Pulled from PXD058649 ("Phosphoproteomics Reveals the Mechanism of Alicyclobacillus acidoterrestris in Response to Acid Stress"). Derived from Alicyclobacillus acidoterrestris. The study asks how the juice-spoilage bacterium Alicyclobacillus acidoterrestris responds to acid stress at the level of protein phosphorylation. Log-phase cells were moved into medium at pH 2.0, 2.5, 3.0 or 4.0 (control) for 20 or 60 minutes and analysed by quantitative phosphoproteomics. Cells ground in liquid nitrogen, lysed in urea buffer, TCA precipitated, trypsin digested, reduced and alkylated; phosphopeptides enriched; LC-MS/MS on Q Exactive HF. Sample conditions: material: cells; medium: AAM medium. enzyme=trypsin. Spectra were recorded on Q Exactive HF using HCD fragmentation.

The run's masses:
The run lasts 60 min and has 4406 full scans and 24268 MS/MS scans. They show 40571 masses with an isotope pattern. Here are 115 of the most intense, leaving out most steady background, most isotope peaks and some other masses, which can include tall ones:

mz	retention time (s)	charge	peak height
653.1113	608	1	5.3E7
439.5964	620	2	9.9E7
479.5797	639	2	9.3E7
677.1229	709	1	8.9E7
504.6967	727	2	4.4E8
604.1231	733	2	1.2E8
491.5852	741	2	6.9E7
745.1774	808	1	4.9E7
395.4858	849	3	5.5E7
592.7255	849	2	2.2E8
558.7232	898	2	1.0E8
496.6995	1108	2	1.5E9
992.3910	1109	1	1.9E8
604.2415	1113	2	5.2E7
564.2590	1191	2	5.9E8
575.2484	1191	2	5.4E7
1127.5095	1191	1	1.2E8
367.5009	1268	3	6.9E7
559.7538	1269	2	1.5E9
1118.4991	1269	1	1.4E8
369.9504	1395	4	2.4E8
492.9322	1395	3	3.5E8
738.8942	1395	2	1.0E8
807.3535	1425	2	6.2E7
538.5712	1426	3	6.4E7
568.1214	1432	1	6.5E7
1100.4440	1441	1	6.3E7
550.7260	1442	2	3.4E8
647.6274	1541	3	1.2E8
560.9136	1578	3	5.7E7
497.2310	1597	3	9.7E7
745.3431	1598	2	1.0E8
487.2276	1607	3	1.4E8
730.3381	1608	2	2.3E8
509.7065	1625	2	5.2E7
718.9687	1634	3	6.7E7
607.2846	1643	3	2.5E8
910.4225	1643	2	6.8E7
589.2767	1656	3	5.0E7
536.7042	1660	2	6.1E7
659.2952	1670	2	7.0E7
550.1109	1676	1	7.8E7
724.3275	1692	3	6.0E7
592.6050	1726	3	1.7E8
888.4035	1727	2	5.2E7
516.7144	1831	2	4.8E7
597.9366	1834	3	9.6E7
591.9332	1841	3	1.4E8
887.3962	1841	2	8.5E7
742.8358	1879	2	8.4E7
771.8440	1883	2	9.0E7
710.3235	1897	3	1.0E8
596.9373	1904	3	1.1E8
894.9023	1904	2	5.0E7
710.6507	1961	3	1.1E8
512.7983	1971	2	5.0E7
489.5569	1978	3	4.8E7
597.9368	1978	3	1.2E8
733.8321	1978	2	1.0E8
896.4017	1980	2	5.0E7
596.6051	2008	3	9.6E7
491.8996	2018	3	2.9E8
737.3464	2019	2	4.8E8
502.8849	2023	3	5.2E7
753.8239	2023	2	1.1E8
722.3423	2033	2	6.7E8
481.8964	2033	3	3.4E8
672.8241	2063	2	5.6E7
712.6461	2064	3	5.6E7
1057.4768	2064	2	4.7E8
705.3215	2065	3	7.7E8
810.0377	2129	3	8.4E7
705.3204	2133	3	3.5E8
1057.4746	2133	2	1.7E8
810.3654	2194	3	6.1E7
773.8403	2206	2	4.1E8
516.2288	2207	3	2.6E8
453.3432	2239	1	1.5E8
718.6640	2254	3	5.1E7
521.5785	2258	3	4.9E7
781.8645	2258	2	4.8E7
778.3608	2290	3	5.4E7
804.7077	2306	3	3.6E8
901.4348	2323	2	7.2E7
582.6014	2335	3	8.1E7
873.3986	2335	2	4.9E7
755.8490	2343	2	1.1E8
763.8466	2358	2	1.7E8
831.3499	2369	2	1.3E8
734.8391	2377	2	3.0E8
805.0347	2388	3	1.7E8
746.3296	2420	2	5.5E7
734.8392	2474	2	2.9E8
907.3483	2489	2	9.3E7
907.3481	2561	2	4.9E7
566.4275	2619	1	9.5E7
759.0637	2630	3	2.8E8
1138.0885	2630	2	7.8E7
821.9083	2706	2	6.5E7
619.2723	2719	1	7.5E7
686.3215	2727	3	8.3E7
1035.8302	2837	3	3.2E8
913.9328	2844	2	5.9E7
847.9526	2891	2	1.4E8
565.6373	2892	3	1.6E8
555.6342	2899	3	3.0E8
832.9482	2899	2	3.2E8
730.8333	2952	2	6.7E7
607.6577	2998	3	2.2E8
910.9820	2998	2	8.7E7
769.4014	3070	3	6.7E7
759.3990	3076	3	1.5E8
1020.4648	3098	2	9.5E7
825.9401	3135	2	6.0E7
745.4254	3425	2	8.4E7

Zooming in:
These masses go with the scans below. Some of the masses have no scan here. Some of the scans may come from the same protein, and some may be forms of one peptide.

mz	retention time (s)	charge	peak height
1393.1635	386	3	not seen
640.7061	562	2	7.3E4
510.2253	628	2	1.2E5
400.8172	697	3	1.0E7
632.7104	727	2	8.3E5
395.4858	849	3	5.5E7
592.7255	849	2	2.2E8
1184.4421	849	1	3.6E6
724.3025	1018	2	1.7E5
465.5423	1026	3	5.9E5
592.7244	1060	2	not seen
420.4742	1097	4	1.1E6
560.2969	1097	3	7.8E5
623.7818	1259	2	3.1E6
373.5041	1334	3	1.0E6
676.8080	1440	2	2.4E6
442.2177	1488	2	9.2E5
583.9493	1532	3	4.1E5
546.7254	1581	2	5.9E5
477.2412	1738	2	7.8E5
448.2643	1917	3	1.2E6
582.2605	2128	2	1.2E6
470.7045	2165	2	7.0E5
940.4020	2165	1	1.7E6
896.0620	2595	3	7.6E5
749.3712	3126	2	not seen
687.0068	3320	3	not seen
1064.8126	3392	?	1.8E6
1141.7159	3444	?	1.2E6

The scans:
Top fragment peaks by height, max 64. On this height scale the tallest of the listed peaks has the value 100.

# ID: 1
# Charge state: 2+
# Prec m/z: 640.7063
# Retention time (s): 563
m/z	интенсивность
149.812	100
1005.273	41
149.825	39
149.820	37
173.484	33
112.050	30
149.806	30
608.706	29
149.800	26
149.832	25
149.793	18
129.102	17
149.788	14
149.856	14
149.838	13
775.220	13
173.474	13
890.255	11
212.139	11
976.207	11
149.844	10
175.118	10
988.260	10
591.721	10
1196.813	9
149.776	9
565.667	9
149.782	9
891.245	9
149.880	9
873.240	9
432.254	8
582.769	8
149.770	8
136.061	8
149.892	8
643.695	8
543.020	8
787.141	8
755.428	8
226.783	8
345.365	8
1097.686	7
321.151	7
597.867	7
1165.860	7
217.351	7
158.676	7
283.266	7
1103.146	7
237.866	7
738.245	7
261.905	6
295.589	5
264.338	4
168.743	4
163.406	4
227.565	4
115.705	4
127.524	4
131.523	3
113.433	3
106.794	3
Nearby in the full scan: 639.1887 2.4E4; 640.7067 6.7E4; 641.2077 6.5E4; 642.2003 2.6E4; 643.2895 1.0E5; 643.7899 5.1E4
Peak labels:
y6	1005.27
precursor-CH4SO++	608.71
y4	775.22
y5	890.26
b2-CH4SO	212.14
y1	175.12
y6-NH3	988.26
precursor-H3PO4++	591.72
Candidate: M(ox)KDDNY(ph)Y(ph)R
Est. probability: 0.90

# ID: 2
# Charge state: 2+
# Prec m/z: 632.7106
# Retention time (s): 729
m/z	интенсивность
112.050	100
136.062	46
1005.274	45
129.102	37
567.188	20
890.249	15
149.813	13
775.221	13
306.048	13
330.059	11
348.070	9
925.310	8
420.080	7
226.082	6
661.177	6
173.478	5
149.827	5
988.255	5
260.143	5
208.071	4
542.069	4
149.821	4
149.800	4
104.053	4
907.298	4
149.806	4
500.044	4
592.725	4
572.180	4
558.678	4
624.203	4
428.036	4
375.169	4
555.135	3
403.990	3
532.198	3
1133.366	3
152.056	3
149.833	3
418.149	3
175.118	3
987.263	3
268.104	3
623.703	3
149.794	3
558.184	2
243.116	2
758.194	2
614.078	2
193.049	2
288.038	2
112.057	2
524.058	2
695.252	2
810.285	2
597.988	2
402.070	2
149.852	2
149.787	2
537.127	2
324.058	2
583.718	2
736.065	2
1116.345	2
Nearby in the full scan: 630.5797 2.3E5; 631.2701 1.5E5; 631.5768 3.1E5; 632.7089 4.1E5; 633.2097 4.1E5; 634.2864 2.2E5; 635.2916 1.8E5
Relative to scan 1, the neutral mass is about 15.99 Da lighter. The peaks in common include scan 1's y1, y4, y5 and y6.
Peak labels:
y6	1005.27
y7++	567.19
y5	890.25
y4	775.22
y3	661.18
y6-NH3	988.26
b2	260.14
imm(M)	104.05
y7-NH3++	558.68
precursor-H2O++ M+1	624.20
b3	375.17
y7	1133.37
y2	418.15
y1	175.12
y6-H2O	987.26
precursor-H2O++	623.70
y7-H2O++	558.18
b2-NH3	243.12
y4-NH3	758.19
precursor-H3PO4++	583.72
y7-NH3	1116.35
Candidate: MKDDNY(ph)Y(ph)R
Est. probability: 0.99

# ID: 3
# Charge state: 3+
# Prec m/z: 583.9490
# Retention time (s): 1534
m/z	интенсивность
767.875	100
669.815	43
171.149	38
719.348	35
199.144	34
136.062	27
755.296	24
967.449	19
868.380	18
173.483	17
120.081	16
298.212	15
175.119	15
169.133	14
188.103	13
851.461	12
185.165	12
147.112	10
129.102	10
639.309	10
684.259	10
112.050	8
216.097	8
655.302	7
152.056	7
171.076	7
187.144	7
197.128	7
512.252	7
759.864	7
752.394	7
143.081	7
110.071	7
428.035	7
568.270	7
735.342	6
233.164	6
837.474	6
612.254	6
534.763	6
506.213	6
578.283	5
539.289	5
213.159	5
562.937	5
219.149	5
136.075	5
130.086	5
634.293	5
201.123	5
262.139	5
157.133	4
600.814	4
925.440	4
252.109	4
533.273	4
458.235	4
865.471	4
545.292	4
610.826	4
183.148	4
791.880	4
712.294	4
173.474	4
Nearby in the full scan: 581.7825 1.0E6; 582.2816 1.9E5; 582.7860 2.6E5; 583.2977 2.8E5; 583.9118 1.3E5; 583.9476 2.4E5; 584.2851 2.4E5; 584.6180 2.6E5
Peak labels:
y13++	767.88
y11++	669.82
y12++	719.35
y1	175.12
a2	188.10
b2	216.10
y13+++	512.25
y4	612.25
imm(Y)	136.08
y10++	634.29
Candidate: NTPVAAREGLEYC(cam)NR
Est. probability: 0.90

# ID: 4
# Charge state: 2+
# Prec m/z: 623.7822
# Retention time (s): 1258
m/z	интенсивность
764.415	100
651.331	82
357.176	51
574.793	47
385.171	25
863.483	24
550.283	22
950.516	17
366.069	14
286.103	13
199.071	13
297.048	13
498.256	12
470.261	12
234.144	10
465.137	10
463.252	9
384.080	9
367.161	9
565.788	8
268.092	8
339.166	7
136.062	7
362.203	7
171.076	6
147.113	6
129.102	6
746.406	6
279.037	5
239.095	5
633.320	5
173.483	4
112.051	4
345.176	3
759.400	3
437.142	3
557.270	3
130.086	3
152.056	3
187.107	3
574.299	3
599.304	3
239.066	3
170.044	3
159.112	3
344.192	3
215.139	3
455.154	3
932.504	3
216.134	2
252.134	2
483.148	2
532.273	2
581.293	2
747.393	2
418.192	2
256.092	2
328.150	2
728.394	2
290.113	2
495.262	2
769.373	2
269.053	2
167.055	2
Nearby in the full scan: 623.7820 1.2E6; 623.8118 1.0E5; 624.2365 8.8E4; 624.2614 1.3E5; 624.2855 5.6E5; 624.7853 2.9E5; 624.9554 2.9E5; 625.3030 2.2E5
Peak labels:
y7	764.42
y6	651.33
precursor-H3PO4++	574.79
b4-H3PO4	385.17
y8	863.48
y5	550.28
y9	950.52
b3-H2O	366.07
b3-H3PO4	286.10
b2-H3PO4	199.07
b2	297.05
b5-H3PO4	498.26
y2	234.14
b4-H2O	465.14
y4	463.25
b3	384.08
y3	362.20
y1	147.11
y1-H2O	129.10
y7-H2O	746.41
b2-H2O	279.04
y6-H2O	633.32
y3-NH3	345.18
y1-NH3	130.09
internal-SV	187.11
b6-H3PO4	599.30
internal-SV-CO	159.11
y3-H2O	344.19
internal-IT	215.14
a4	455.15
y9-H2O	932.50
y2-H2O	216.13
b4	483.15
y5-H2O	532.27
y7-NH3	747.39
internal-TSTQ	418.19
a2	269.05
Candidate: S(ph)ESVITSTQSK
Est. probability: 0.99

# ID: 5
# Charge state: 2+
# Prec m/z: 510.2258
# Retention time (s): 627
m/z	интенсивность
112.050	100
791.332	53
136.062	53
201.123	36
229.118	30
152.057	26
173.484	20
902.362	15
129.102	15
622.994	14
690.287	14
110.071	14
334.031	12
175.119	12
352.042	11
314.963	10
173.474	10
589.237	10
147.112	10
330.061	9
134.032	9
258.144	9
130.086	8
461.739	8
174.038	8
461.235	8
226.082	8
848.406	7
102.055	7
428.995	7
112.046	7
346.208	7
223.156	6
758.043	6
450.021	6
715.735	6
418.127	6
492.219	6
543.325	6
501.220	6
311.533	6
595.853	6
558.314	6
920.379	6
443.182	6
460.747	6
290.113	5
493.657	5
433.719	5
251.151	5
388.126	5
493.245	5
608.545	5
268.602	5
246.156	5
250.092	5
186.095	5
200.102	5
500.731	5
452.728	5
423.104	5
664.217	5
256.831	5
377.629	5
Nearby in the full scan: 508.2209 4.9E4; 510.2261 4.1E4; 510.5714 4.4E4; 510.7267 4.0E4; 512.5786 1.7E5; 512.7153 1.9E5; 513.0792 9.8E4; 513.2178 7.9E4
Peak labels:
y6	791.33
a2	201.12
b2	229.12
y7-H2O	902.36
y1-H2O	129.10
y5	690.29
y4	589.24
y1	147.11
y2-NH3	258.14
y1-NH3	130.09
precursor-H3PO4++ M+1	461.74
precursor-H3PO4++	461.24
imm(E)	102.06
y3	346.21
precursor-H2O++	501.22
y7	920.38
Candidate: VETTY(ph)AQK
Est. probability: 0.99

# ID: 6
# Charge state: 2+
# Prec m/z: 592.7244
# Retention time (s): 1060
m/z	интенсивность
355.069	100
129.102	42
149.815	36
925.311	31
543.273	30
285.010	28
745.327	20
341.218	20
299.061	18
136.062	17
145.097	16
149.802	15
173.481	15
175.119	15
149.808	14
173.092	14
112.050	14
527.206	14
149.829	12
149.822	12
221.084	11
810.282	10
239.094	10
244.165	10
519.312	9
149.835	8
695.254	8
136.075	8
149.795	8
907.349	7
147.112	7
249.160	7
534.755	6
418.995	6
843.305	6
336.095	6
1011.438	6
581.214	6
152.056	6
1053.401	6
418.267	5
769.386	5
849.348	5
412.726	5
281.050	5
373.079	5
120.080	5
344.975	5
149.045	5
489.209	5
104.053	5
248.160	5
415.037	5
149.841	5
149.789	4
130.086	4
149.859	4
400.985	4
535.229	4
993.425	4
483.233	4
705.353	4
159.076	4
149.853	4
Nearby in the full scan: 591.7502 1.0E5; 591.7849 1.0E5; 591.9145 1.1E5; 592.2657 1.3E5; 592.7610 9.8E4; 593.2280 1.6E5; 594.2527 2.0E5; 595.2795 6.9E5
Peak labels:
y6	925.31
y1	175.12
y7++	527.21
y5	810.28
y4	695.25
imm(Y)	136.08
y3	581.21
y7	1053.40
imm(M)	104.05
Candidate: MKDDNYY(ph)R
Est. probability: 0.45
Other possibilities: MKDDNY(ph)YR 0.45

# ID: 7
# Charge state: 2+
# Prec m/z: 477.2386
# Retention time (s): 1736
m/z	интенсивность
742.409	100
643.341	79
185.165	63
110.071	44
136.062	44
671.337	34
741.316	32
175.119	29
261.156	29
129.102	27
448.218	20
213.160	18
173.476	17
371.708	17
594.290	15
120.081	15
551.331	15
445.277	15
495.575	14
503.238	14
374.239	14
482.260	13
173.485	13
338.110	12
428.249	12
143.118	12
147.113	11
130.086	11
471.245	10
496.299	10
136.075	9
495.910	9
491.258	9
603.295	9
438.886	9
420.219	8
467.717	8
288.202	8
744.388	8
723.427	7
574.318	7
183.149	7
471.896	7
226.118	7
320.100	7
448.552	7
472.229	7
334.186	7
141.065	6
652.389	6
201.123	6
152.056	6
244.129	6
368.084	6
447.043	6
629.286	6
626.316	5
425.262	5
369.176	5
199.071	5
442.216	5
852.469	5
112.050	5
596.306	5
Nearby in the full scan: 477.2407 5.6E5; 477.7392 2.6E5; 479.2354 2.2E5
Peak labels:
y7-H3PO4	742.41
y6-H3PO4	643.34
a2	185.17
y6	741.32
y2	261.16
y1-H2O	129.10
b2	213.16
y7-H3PO4++	371.71
y4	445.28
y3	374.24
b5-H3PO4	482.26
precursor-H3PO4++	428.25
y1	147.11
y1-NH3	130.09
y5	574.32
y2-NH3	244.13
internal-S(ph)EA	368.08
Candidate: IVS(ph)EALNK
Est. probability: 0.99

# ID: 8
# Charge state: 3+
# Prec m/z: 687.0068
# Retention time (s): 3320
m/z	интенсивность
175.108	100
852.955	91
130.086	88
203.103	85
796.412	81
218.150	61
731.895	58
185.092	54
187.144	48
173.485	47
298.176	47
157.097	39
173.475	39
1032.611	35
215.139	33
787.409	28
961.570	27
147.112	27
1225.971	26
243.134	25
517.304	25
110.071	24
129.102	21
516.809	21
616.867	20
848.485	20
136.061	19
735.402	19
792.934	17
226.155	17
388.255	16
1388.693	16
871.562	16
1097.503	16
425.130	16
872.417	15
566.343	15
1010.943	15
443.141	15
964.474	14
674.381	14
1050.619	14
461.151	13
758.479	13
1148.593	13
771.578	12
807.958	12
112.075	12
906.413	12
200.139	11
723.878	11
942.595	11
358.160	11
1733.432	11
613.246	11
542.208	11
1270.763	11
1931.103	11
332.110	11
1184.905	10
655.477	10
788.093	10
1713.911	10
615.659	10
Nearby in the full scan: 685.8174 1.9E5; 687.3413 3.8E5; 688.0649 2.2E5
Peak labels: none made
Candidate: no confident match

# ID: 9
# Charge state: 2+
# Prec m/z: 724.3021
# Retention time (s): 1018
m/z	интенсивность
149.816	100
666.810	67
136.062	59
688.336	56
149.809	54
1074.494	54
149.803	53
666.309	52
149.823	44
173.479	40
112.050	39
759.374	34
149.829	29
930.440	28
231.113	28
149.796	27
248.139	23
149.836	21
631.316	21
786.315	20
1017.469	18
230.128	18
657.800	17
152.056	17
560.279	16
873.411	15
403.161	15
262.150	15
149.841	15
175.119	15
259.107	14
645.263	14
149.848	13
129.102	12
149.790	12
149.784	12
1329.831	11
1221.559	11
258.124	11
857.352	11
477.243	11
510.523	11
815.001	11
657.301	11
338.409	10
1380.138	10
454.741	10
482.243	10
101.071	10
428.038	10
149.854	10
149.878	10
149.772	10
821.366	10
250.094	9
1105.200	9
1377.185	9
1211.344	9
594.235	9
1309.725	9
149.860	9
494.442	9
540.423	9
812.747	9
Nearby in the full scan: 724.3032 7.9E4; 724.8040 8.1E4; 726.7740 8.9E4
Peak labels:
y7-H3PO4	688.34
y12-H3PO4	1074.49
y8-H3PO4	759.37
y10-H3PO4	930.44
a2	248.14
y6-H3PO4	631.32
y7	786.32
y11-H3PO4	1017.47
y5-H3PO4	560.28
y9-H3PO4	873.41
b4-NH3	403.16
y2	262.15
y1	175.12
b2-NH3	259.11
b7-NH3	645.26
y13-H3PO4	1221.56
b2-H2O	258.12
y8	857.35
y4	477.24
a1	101.07
Candidate: QFGSGNAGAT(ph)NTSR
Est. probability: 0.85
Other possibilities: QFGSGNAGATNT(ph)SR 0.10

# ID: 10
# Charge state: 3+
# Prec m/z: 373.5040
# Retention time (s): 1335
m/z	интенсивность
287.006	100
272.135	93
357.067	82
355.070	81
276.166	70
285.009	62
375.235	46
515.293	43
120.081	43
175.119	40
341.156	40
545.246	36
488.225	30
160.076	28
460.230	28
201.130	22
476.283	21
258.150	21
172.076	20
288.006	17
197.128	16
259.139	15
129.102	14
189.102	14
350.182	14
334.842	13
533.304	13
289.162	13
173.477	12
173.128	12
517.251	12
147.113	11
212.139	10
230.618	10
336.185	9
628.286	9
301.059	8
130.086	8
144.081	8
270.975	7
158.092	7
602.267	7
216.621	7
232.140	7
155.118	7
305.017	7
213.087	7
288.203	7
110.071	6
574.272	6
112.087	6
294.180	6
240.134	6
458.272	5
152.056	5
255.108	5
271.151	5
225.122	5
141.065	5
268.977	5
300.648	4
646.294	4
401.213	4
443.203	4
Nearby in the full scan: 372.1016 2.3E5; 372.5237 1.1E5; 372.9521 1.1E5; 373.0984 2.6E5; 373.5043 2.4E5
Peak labels:
b2	272.14
y2	276.17
y3	375.24
y5-H2O	515.29
imm(F)	120.08
y1	175.12
b3-H3PO4	341.16
b5-H3PO4	545.25
b4-H3PO4	488.23
y4	476.28
y5-H2O++	258.15
y2-NH3	259.14
y5	533.30
y1-NH3	158.09
imm(R-NH3)	112.09
y4-H2O	458.27
b2-NH3	255.11
b6-H3PO4	646.29
Candidate: RDS(ph)FGTVTR
Est. probability: 0.99

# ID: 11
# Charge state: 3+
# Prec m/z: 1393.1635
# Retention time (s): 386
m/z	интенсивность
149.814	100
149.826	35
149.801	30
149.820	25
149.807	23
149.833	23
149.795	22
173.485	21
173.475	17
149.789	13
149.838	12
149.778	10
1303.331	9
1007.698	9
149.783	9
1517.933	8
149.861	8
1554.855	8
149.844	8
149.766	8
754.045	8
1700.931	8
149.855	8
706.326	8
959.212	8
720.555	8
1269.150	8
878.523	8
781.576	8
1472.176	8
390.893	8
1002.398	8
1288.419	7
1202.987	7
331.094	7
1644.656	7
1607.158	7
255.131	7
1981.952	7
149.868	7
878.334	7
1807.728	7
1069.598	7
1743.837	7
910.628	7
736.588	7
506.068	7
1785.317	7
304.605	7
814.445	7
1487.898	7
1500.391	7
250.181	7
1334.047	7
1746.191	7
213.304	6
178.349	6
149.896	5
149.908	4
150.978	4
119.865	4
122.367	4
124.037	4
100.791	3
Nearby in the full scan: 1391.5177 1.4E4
Peak labels: none made
Candidate: not identified

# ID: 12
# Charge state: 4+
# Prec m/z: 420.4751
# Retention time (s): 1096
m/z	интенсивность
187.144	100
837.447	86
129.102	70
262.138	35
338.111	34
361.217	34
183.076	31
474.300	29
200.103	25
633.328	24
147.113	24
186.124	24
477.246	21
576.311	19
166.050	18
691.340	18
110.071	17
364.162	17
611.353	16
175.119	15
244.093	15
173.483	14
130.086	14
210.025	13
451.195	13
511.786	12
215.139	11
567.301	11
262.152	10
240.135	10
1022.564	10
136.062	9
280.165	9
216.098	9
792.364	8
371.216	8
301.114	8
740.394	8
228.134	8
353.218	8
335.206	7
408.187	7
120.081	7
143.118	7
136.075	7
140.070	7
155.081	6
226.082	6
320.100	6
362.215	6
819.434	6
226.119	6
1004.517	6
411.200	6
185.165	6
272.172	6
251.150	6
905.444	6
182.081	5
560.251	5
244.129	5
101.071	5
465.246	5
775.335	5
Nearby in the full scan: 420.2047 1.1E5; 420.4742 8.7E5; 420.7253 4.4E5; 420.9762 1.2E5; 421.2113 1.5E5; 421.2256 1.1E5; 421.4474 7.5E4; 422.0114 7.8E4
Peak labels:
y7	837.45
y1-H2O	129.10
y2	262.14
b2-NH3	183.08
b2	200.10
y11++	633.33
y1	147.11
internal-PEHI	477.25
y10++	576.31
internal-PEHIVD	691.34
imm(H)	110.07
internal-PEH	364.16
y5	611.35
y1-NH3	130.09
y9++	511.79
y10-H2O++	567.30
y9	1022.56
internal-NEG	301.11
y6	740.39
y7-H2O	819.43
y2-H2O	244.13
imm(Q)	101.07
internal-HIVD	465.25
Candidate: AQTLNEGKPEHIVDK
Est. probability: 0.99

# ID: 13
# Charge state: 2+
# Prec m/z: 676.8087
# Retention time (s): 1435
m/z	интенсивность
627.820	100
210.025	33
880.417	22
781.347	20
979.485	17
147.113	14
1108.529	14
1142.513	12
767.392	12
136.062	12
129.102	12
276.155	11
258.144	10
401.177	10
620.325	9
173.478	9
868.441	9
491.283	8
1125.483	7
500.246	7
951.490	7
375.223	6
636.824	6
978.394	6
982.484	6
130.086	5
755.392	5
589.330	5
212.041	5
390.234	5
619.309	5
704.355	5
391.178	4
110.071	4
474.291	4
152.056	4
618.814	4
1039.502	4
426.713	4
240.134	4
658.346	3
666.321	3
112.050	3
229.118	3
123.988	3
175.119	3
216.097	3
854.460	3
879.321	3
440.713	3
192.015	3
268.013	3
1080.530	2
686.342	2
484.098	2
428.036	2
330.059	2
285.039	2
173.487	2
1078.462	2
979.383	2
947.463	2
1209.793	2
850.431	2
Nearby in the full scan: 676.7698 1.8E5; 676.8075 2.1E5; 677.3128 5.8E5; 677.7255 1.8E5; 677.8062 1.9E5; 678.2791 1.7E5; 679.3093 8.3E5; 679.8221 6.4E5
Peak labels:
precursor-H3PO4++	627.82
b8-H3PO4	880.42
b7-H3PO4	781.35
b9-H3PO4	979.49
y1	147.11
b10-H3PO4	1108.53
y1-H2O	129.10
y2	276.16
y2-H2O	258.14
b3	401.18
b4	500.25
y3	375.22
b8	978.39
y1-NH3	130.09
y7-H3PO4	755.39
b7-H3PO4++	391.18
y4	474.29
y6-H3PO4	658.35
b6-H3PO4	666.32
internal-VE	229.12
y8-H3PO4	854.46
b7	879.32
b8-H3PO4++	440.71
Candidate: REDVPS(ph)DVVEK
Est. probability: 0.99

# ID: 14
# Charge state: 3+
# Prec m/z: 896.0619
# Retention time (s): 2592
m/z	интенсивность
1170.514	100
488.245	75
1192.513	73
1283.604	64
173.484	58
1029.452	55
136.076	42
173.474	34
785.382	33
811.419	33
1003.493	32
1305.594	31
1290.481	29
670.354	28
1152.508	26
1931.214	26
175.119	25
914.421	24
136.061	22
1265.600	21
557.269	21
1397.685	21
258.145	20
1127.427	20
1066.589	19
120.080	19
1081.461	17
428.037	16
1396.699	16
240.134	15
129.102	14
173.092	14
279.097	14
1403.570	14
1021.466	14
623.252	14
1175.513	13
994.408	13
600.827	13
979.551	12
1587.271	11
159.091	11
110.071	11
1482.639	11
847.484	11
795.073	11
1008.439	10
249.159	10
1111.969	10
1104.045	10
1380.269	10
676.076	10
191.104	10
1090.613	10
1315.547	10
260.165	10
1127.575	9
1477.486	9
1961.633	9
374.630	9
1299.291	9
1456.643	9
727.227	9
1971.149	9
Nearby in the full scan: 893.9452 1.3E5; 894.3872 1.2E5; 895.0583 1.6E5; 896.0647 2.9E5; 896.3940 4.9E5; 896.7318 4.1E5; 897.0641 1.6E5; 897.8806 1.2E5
Peak labels:
b13	1170.51
y4	488.25
y10-H3PO4	1192.51
b14	1283.60
y9-H3PO4	1029.45
imm(Y)	136.08
y7-H3PO4	785.38
y11-H3PO4	1305.59
y10	1290.48
y6-H3PO4	670.35
b13-H2O	1152.51
y1	175.12
y8-H3PO4	914.42
b14-H2O	1265.60
y5-H3PO4	557.27
y9	1127.43
imm(F)	120.08
b12-H2O	1081.46
b15	1396.70
a2	173.09
internal-YD	279.10
y11	1403.57
imm(H)	110.07
Candidate: EATFVADHGGGGAIIYDEDLS(ph)PSER
Est. probability: 0.90

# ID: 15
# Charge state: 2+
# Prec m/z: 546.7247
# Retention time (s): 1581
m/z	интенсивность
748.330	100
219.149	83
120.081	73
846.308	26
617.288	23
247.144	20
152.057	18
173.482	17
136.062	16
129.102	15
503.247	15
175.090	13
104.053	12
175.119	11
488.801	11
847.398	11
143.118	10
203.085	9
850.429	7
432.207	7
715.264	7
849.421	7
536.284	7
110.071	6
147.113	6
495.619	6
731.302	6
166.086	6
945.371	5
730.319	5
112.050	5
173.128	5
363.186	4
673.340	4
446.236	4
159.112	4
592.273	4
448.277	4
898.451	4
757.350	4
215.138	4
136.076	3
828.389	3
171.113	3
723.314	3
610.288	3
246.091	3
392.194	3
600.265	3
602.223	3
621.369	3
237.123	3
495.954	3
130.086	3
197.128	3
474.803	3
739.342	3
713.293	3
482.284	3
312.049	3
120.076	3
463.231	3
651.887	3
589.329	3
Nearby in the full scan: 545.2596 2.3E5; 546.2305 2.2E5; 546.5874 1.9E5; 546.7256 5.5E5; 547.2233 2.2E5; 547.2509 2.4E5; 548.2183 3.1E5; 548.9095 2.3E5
Peak labels:
y7-H3PO4	748.33
a2	219.15
imm(F)	120.08
y7	846.31
y6-H3PO4	617.29
b2	247.14
y1-H2O	129.10
y5-H3PO4	503.25
imm(M)	104.05
y8-H3PO4	847.40
y4-H3PO4	432.21
y6	715.26
y1	147.11
y8	945.37
y3	363.19
internal-MN	246.09
y1-NH3	130.09
Candidate: FVMNAS(ph)SEK
Est. probability: 0.95

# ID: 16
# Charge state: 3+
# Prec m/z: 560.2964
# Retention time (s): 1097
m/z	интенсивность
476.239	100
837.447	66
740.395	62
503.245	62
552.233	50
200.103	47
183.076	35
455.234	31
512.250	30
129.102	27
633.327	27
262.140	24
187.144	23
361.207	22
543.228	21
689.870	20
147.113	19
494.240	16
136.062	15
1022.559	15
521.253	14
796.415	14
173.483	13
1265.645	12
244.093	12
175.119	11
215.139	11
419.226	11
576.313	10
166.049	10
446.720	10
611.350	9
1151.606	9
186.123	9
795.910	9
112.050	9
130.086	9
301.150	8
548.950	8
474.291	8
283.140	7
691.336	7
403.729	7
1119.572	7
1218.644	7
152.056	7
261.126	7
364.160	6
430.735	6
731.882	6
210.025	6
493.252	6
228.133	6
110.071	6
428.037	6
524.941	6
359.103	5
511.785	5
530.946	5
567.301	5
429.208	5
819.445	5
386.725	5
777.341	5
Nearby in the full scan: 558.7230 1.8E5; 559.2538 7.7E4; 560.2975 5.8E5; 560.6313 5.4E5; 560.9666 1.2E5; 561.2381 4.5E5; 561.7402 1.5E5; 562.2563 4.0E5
The same neutral mass as scan 12, in a different charge state and at about the same time. Shared peaks include that scan's y1, y2, y5, y6, y7, y9, y9++ and y11++.
Peak labels:
y7	837.45
y6	740.40
b2	200.10
b2-NH3	183.08
y1-H2O	129.10
y11++	633.33
y2	262.14
internal-TL-CO	187.14
y3	361.21
y12++	689.87
y1	147.11
y9	1022.56
y14-NH3++ M+1	796.42
y11	1265.65
internal-NE	244.09
internal-TL	215.14
y7++	419.23
internal-PEHIV	576.31
y5	611.35
y10	1151.61
internal-GK	186.12
y14-NH3++	795.91
y1-NH3	130.09
b3	301.15
y4	474.29
b3-H2O	283.14
internal-PEHIVD	691.34
internal-PEH	364.16
y13-NH3++	731.88
internal-LN	228.13
imm(H)	110.07
y9++	511.79
y10-H2O++	567.30
internal-NEGK	429.21
Candidate: AQTLNEGKPEHIVDK
Est. probability: 0.99

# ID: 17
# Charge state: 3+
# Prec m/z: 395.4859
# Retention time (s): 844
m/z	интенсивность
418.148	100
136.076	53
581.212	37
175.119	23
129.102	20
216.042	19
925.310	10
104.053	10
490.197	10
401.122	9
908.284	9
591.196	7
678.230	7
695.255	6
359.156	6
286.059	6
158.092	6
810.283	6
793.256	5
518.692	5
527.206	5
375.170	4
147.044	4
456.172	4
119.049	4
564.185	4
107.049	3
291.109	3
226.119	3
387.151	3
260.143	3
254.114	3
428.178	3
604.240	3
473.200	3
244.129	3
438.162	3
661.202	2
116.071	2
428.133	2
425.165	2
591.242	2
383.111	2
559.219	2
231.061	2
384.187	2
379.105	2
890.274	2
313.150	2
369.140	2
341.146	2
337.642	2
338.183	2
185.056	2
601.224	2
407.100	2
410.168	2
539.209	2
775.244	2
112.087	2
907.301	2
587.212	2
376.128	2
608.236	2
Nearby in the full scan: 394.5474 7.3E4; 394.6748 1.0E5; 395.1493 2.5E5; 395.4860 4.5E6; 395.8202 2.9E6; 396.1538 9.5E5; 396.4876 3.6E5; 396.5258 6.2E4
Compared with scan 2, the neutral mass is about 79.97 Da lighter. The peaks in common include that scan's b2, b3, y1 and y2. Moved by the same mass, divided by the ion's charge: scan 2's y3 to 581.21, y4 to 695.26, y5 to 810.28, y6 to 925.31, y7++ to 527.21.
Peak labels:
y2	418.15
imm(Y)	136.08
y3	581.21
y1	175.12
imm(Y(ph))	216.04
y6	925.31
imm(M)	104.05
b4	490.20
y2-NH3	401.12
y6-NH3	908.28
y4-NH3	678.23
y4	695.26
internal-KDD	359.16
y1-NH3	158.09
y5	810.28
y5-NH3	793.26
y7-NH3++	518.69
y7++	527.21
b3	375.17
y3-NH3	564.19
y3++	291.11
b2	260.14
b5	604.24
internal-KDDN	473.20
internal-KD	244.13
internal-DD	231.06
internal-YY(ph)-CO	379.11
internal-YY(ph)	407.10
imm(R-NH3)	112.09
y6-H2O	907.30
b5-NH3	587.21
Candidate: MKDDNYY(ph)R
Est. probability: 0.98

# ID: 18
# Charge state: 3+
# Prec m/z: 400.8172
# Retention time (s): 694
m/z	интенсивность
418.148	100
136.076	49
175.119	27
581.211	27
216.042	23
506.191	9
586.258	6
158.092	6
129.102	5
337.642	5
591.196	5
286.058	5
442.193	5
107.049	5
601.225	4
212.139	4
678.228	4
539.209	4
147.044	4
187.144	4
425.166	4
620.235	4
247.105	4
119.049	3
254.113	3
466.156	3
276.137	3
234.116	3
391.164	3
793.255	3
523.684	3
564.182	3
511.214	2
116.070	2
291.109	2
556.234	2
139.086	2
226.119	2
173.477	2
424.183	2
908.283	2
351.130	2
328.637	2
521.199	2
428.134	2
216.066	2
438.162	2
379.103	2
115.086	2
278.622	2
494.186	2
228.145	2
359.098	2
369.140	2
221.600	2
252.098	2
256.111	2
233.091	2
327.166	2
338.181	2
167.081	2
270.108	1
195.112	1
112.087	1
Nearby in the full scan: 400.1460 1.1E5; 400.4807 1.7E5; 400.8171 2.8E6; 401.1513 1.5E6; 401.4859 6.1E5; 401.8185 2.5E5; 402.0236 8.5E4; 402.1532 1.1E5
Relative to scan 17, the neutral mass is about 15.99 Da heavier. Recurring here: scan 17's y1, y2, y3 and y3++. Shifted by that mass: that scan's b2 to 276.14, b3 to 391.16, b4 to 506.19, b5 to 620.24.
Peak labels:
y2	418.15
imm(Y)	136.08
y1	175.12
y3	581.21
imm(Y(ph))	216.04
b4	506.19
y1-NH3	158.09
b4-CH4SO	442.19
b2-CH4SO	212.14
y4-NH3	678.23
b5	620.24
b2	276.14
b3	391.16
y5-NH3	793.26
y3-NH3	564.18
y3++	291.11
b5-CH4SO	556.23
y6-NH3	908.28
b3-CH4SO	327.17
imm(R-NH3)	112.09
Candidate: M(ox)KDDNYY(ph)R
Est. probability: 0.75
Other possibilities: M(ox)KDDNY(ph)YR 0.20

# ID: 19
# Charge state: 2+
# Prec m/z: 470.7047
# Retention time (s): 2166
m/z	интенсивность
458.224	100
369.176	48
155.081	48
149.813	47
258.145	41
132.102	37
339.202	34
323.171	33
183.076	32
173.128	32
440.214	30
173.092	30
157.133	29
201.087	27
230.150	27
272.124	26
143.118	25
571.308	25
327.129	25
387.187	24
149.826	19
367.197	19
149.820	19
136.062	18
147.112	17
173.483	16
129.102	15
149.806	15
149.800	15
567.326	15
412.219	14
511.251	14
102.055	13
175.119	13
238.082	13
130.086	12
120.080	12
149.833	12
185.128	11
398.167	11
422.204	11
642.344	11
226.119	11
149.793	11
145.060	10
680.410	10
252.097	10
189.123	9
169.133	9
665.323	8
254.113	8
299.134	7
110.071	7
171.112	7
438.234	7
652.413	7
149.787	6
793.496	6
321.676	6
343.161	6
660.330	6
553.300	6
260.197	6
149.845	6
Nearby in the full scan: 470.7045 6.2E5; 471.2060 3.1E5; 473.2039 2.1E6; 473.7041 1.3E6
Peak labels:
y5-H3PO4	458.22
y3-H3PO4	258.15
y1	132.10
b2-H2O	183.08
a2	173.09
b2	201.09
b3	272.12
y6-H3PO4	571.31
y4-H3PO4	387.19
b4-H2O	367.20
a1	102.06
y7-H3PO4	642.34
y2	189.12
b3-H2O	254.11
y2-H2O	171.11
b5-H2O	438.23
Candidate: EAAIAES(ph)GL
Est. probability: 0.98

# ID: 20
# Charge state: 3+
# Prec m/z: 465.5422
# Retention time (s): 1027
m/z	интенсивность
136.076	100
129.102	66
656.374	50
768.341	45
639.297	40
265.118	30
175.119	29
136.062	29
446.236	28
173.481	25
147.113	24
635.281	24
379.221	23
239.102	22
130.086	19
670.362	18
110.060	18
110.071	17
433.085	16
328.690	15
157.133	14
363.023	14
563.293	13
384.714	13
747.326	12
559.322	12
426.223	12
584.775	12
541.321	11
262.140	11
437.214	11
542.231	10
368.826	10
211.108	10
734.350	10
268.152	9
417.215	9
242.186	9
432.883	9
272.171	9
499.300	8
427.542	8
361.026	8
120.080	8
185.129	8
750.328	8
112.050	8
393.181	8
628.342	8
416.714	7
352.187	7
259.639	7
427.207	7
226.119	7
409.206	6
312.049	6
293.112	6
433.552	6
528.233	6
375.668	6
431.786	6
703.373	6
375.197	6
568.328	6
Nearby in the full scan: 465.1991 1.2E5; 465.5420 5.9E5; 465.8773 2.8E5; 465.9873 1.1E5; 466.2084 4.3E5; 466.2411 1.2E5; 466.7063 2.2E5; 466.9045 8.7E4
Peak labels:
y1-H2O	129.10
y1	147.11
y5	635.28
y1-NH3	130.09
imm(H)	110.07
b5-H3PO4	563.29
y10-H3PO4++	584.78
y2	262.14
y6	734.35
b2	242.19
precursor-H3PO4+++	432.88
y3	393.18
y7-H2O++	427.21
y9-H3PO4++	528.23
Candidate: KLS(ph)DHVNQMDK
Est. probability: 0.99

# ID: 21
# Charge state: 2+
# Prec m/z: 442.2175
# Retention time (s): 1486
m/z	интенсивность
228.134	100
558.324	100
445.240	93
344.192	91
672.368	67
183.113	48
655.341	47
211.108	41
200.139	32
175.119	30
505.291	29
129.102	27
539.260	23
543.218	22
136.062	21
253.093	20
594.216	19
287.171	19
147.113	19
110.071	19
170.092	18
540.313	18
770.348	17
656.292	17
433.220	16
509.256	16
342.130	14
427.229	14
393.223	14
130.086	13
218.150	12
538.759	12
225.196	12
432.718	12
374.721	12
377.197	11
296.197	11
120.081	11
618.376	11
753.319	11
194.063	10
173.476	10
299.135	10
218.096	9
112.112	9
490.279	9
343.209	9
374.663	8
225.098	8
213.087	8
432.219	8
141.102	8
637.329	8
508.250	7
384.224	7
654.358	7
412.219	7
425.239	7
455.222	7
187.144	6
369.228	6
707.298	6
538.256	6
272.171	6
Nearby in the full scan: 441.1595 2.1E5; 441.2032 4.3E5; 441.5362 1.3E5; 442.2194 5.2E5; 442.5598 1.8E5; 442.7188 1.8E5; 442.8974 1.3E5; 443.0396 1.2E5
Peak labels:
b2	228.13
y6-H3PO4	558.32
y5-H3PO4	445.24
y4-H3PO4	344.19
y7-H3PO4	672.37
b2-NH3	211.11
a2	200.14
y1-H2O	129.10
y5	543.22
y3-H3PO4	287.17
y1	147.11
y7	770.35
y1-NH3	130.09
y2	218.15
y7-NH3	753.32
b4-NH3	425.24
Candidate: LNLTGS(ph)AK
Est. probability: 0.98

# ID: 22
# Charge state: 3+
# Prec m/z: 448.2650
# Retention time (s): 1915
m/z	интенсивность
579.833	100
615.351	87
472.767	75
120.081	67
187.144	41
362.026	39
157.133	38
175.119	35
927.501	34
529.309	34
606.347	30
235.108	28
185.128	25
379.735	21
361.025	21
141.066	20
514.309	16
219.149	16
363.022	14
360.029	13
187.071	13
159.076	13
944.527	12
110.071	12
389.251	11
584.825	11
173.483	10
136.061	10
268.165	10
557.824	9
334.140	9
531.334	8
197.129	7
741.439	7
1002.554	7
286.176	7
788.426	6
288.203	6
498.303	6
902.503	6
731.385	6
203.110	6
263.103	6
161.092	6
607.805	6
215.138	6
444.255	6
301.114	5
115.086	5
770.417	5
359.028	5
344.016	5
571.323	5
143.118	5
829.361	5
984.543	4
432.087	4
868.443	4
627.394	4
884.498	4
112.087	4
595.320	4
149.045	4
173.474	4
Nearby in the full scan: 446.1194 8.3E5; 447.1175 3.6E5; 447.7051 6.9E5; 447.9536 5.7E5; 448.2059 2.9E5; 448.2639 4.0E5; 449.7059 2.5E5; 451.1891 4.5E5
Peak labels:
y10++	579.83
y11++	615.35
y8++	472.77
internal-TI-CO	187.14
a2	157.13
y1	175.12
y8-NH3	927.50
y9++	529.31
y11-H2O++	606.35
b2	185.13
y6++	379.74
y4-NH3	514.31
internal-GE	187.07
internal-GE-CO	159.08
y8	944.53
b3-H2O	268.17
y4	531.33
internal-TI-H2O	197.13
y6-NH3	741.44
b3	286.18
internal-TI	215.14
y7++	444.26
internal-GEN	301.11
y10-NH3++	571.32
y5-NH3	627.39
imm(R-NH3)	112.09
Candidate: IATIGENISIRR
Est. probability: 0.99

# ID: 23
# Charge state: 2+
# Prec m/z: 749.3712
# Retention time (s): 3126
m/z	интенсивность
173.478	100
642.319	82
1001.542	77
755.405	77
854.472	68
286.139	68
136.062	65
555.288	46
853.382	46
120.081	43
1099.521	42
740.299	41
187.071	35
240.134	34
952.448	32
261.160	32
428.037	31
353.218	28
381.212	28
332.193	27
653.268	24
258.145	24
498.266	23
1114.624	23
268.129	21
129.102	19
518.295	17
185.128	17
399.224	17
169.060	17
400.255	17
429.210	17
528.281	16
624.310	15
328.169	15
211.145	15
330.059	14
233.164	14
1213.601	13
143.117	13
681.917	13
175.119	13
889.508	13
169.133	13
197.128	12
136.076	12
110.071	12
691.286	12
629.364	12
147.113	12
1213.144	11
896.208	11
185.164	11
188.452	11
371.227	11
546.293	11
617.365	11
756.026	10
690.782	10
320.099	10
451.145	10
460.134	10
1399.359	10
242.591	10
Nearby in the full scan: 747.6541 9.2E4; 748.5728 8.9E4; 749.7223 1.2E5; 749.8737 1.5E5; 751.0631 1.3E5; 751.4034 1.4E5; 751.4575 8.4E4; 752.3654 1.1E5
Peak labels:
y8-H3PO4	642.32
y11-H3PO4	1001.54
y9-H3PO4	755.41
y10-H3PO4	854.47
b3	286.14
y7-H3PO4	555.29
y9	853.38
imm(F)	120.08
y11	1099.52
y8	740.30
b2	187.07
y10	952.45
internal-LF	261.16
b4-H2O	381.21
y4	332.19
y7	653.27
a3	258.15
y6-H3PO4	498.27
y12-H3PO4	1114.62
b3-H2O	268.13
y1-H2O	129.10
a5	518.30
b4	399.22
b2-H2O	169.06
b5-H2O	528.28
internal-LF-CO	233.16
y1	147.11
a4	371.23
b5	546.29
Candidate: EGVLFVLSGPS(ph)GAGK
Est. probability: 0.99

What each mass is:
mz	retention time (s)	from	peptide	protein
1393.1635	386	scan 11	unlabelled	-
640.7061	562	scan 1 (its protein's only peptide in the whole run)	M(ox)KDDNY(ph)Y(ph)R	DUF1788 domain-containing protein (A0A9E6ZHA7) (rests on one peptide)
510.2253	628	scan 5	VETTY(ph)AQK	gmk
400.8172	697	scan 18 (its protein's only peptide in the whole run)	M(ox)KDDNYY(ph)R (site uncertain)	DUF1788 domain-containing protein (A0A9E6ZHA7) (rests on one peptide)
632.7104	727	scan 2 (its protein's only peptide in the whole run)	MKDDNY(ph)Y(ph)R	DUF1788 domain-containing protein (A0A9E6ZHA7) (rests on one peptide)
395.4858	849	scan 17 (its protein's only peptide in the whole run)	MKDDNYY(ph)R	DUF1788 domain-containing protein (A0A9E6ZHA7) (rests on one peptide)
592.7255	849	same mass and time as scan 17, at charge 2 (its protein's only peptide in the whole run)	MKDDNYY(ph)R	DUF1788 domain-containing protein (A0A9E6ZHA7) (rests on one peptide)
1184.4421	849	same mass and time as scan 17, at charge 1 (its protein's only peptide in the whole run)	MKDDNYY(ph)R	DUF1788 domain-containing protein (A0A9E6ZHA7) (rests on one peptide)
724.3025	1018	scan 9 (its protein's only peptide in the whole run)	QFGSGNAGAT(ph)NTSR (site uncertain)	plsY (rests on one peptide)
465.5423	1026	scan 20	KLS(ph)DHVNQMDK	YwhD family protein (T0DF36)
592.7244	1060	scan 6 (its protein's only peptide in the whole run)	MKDDNYY(ph)R (site uncertain)	DUF1788 domain-containing protein (A0A9E6ZHA7) (rests on one peptide)
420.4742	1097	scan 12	AQTLNEGKPEHIVDK	tsf
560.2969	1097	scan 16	AQTLNEGKPEHIVDK	tsf
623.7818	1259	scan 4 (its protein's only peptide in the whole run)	S(ph)ESVITSTQSK	MoxR family ATPase (T0BC47) (rests on one peptide)
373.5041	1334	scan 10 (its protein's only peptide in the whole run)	RDS(ph)FGTVTR	Glutamate dehydrogenase (A0A9E6ZUS2) (rests on one peptide)
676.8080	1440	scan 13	REDVPS(ph)DVVEK	tsf
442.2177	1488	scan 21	LNLTGS(ph)AK	YwhD family protein (T0DF36)
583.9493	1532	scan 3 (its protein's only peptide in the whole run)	NTPVAAREGLEYC(cam)NR	IS66 family transposase (A0A9E7CYT2) (rests on one peptide)
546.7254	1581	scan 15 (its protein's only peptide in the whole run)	FVMNAS(ph)SEK	trxB (rests on one peptide)
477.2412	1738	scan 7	IVS(ph)EALNK	DivIVA domain-containing protein (T0CGA9)
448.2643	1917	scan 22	IATIGENISIRR	tsf
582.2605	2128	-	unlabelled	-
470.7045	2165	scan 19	EAAIAES(ph)GL	DivIVA domain-containing protein (T0CGA9)
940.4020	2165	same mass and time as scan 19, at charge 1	EAAIAES(ph)GL	DivIVA domain-containing protein (T0CGA9)
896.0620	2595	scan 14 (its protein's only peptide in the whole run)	EATFVADHGGGGAIIYDEDLS(ph)PSER	rnr (rests on one peptide)
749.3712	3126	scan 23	EGVLFVLSGPS(ph)GAGK	gmk
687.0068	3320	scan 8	unlabelled	-
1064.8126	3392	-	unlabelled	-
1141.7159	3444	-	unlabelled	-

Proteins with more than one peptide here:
- Scans 5 and 23: 2 peptides of Guanylate kinase (gmk, T0BPS8). These scans cover residues 76-90 and 273-280 of its 282 residues.
- Scans 7 and 19: 2 peptides of DivIVA domain-containing protein (K1I37_09185, T0CGA9). These scans cover residues 103-110 and 159-167 of its 167 residues.
- Scans 12, 13, 16 and 22: 3 peptides of Elongation factor Ts (tsf, T0D959). These scans cover residues 112-122, 129-143 and 179-190 of its 217 residues.
- Scans 20 and 21: 2 peptides of YwhD family protein (K1I37_08225, T0DF36). These scans cover residues 4-11 and 99-109 of its 156 residues.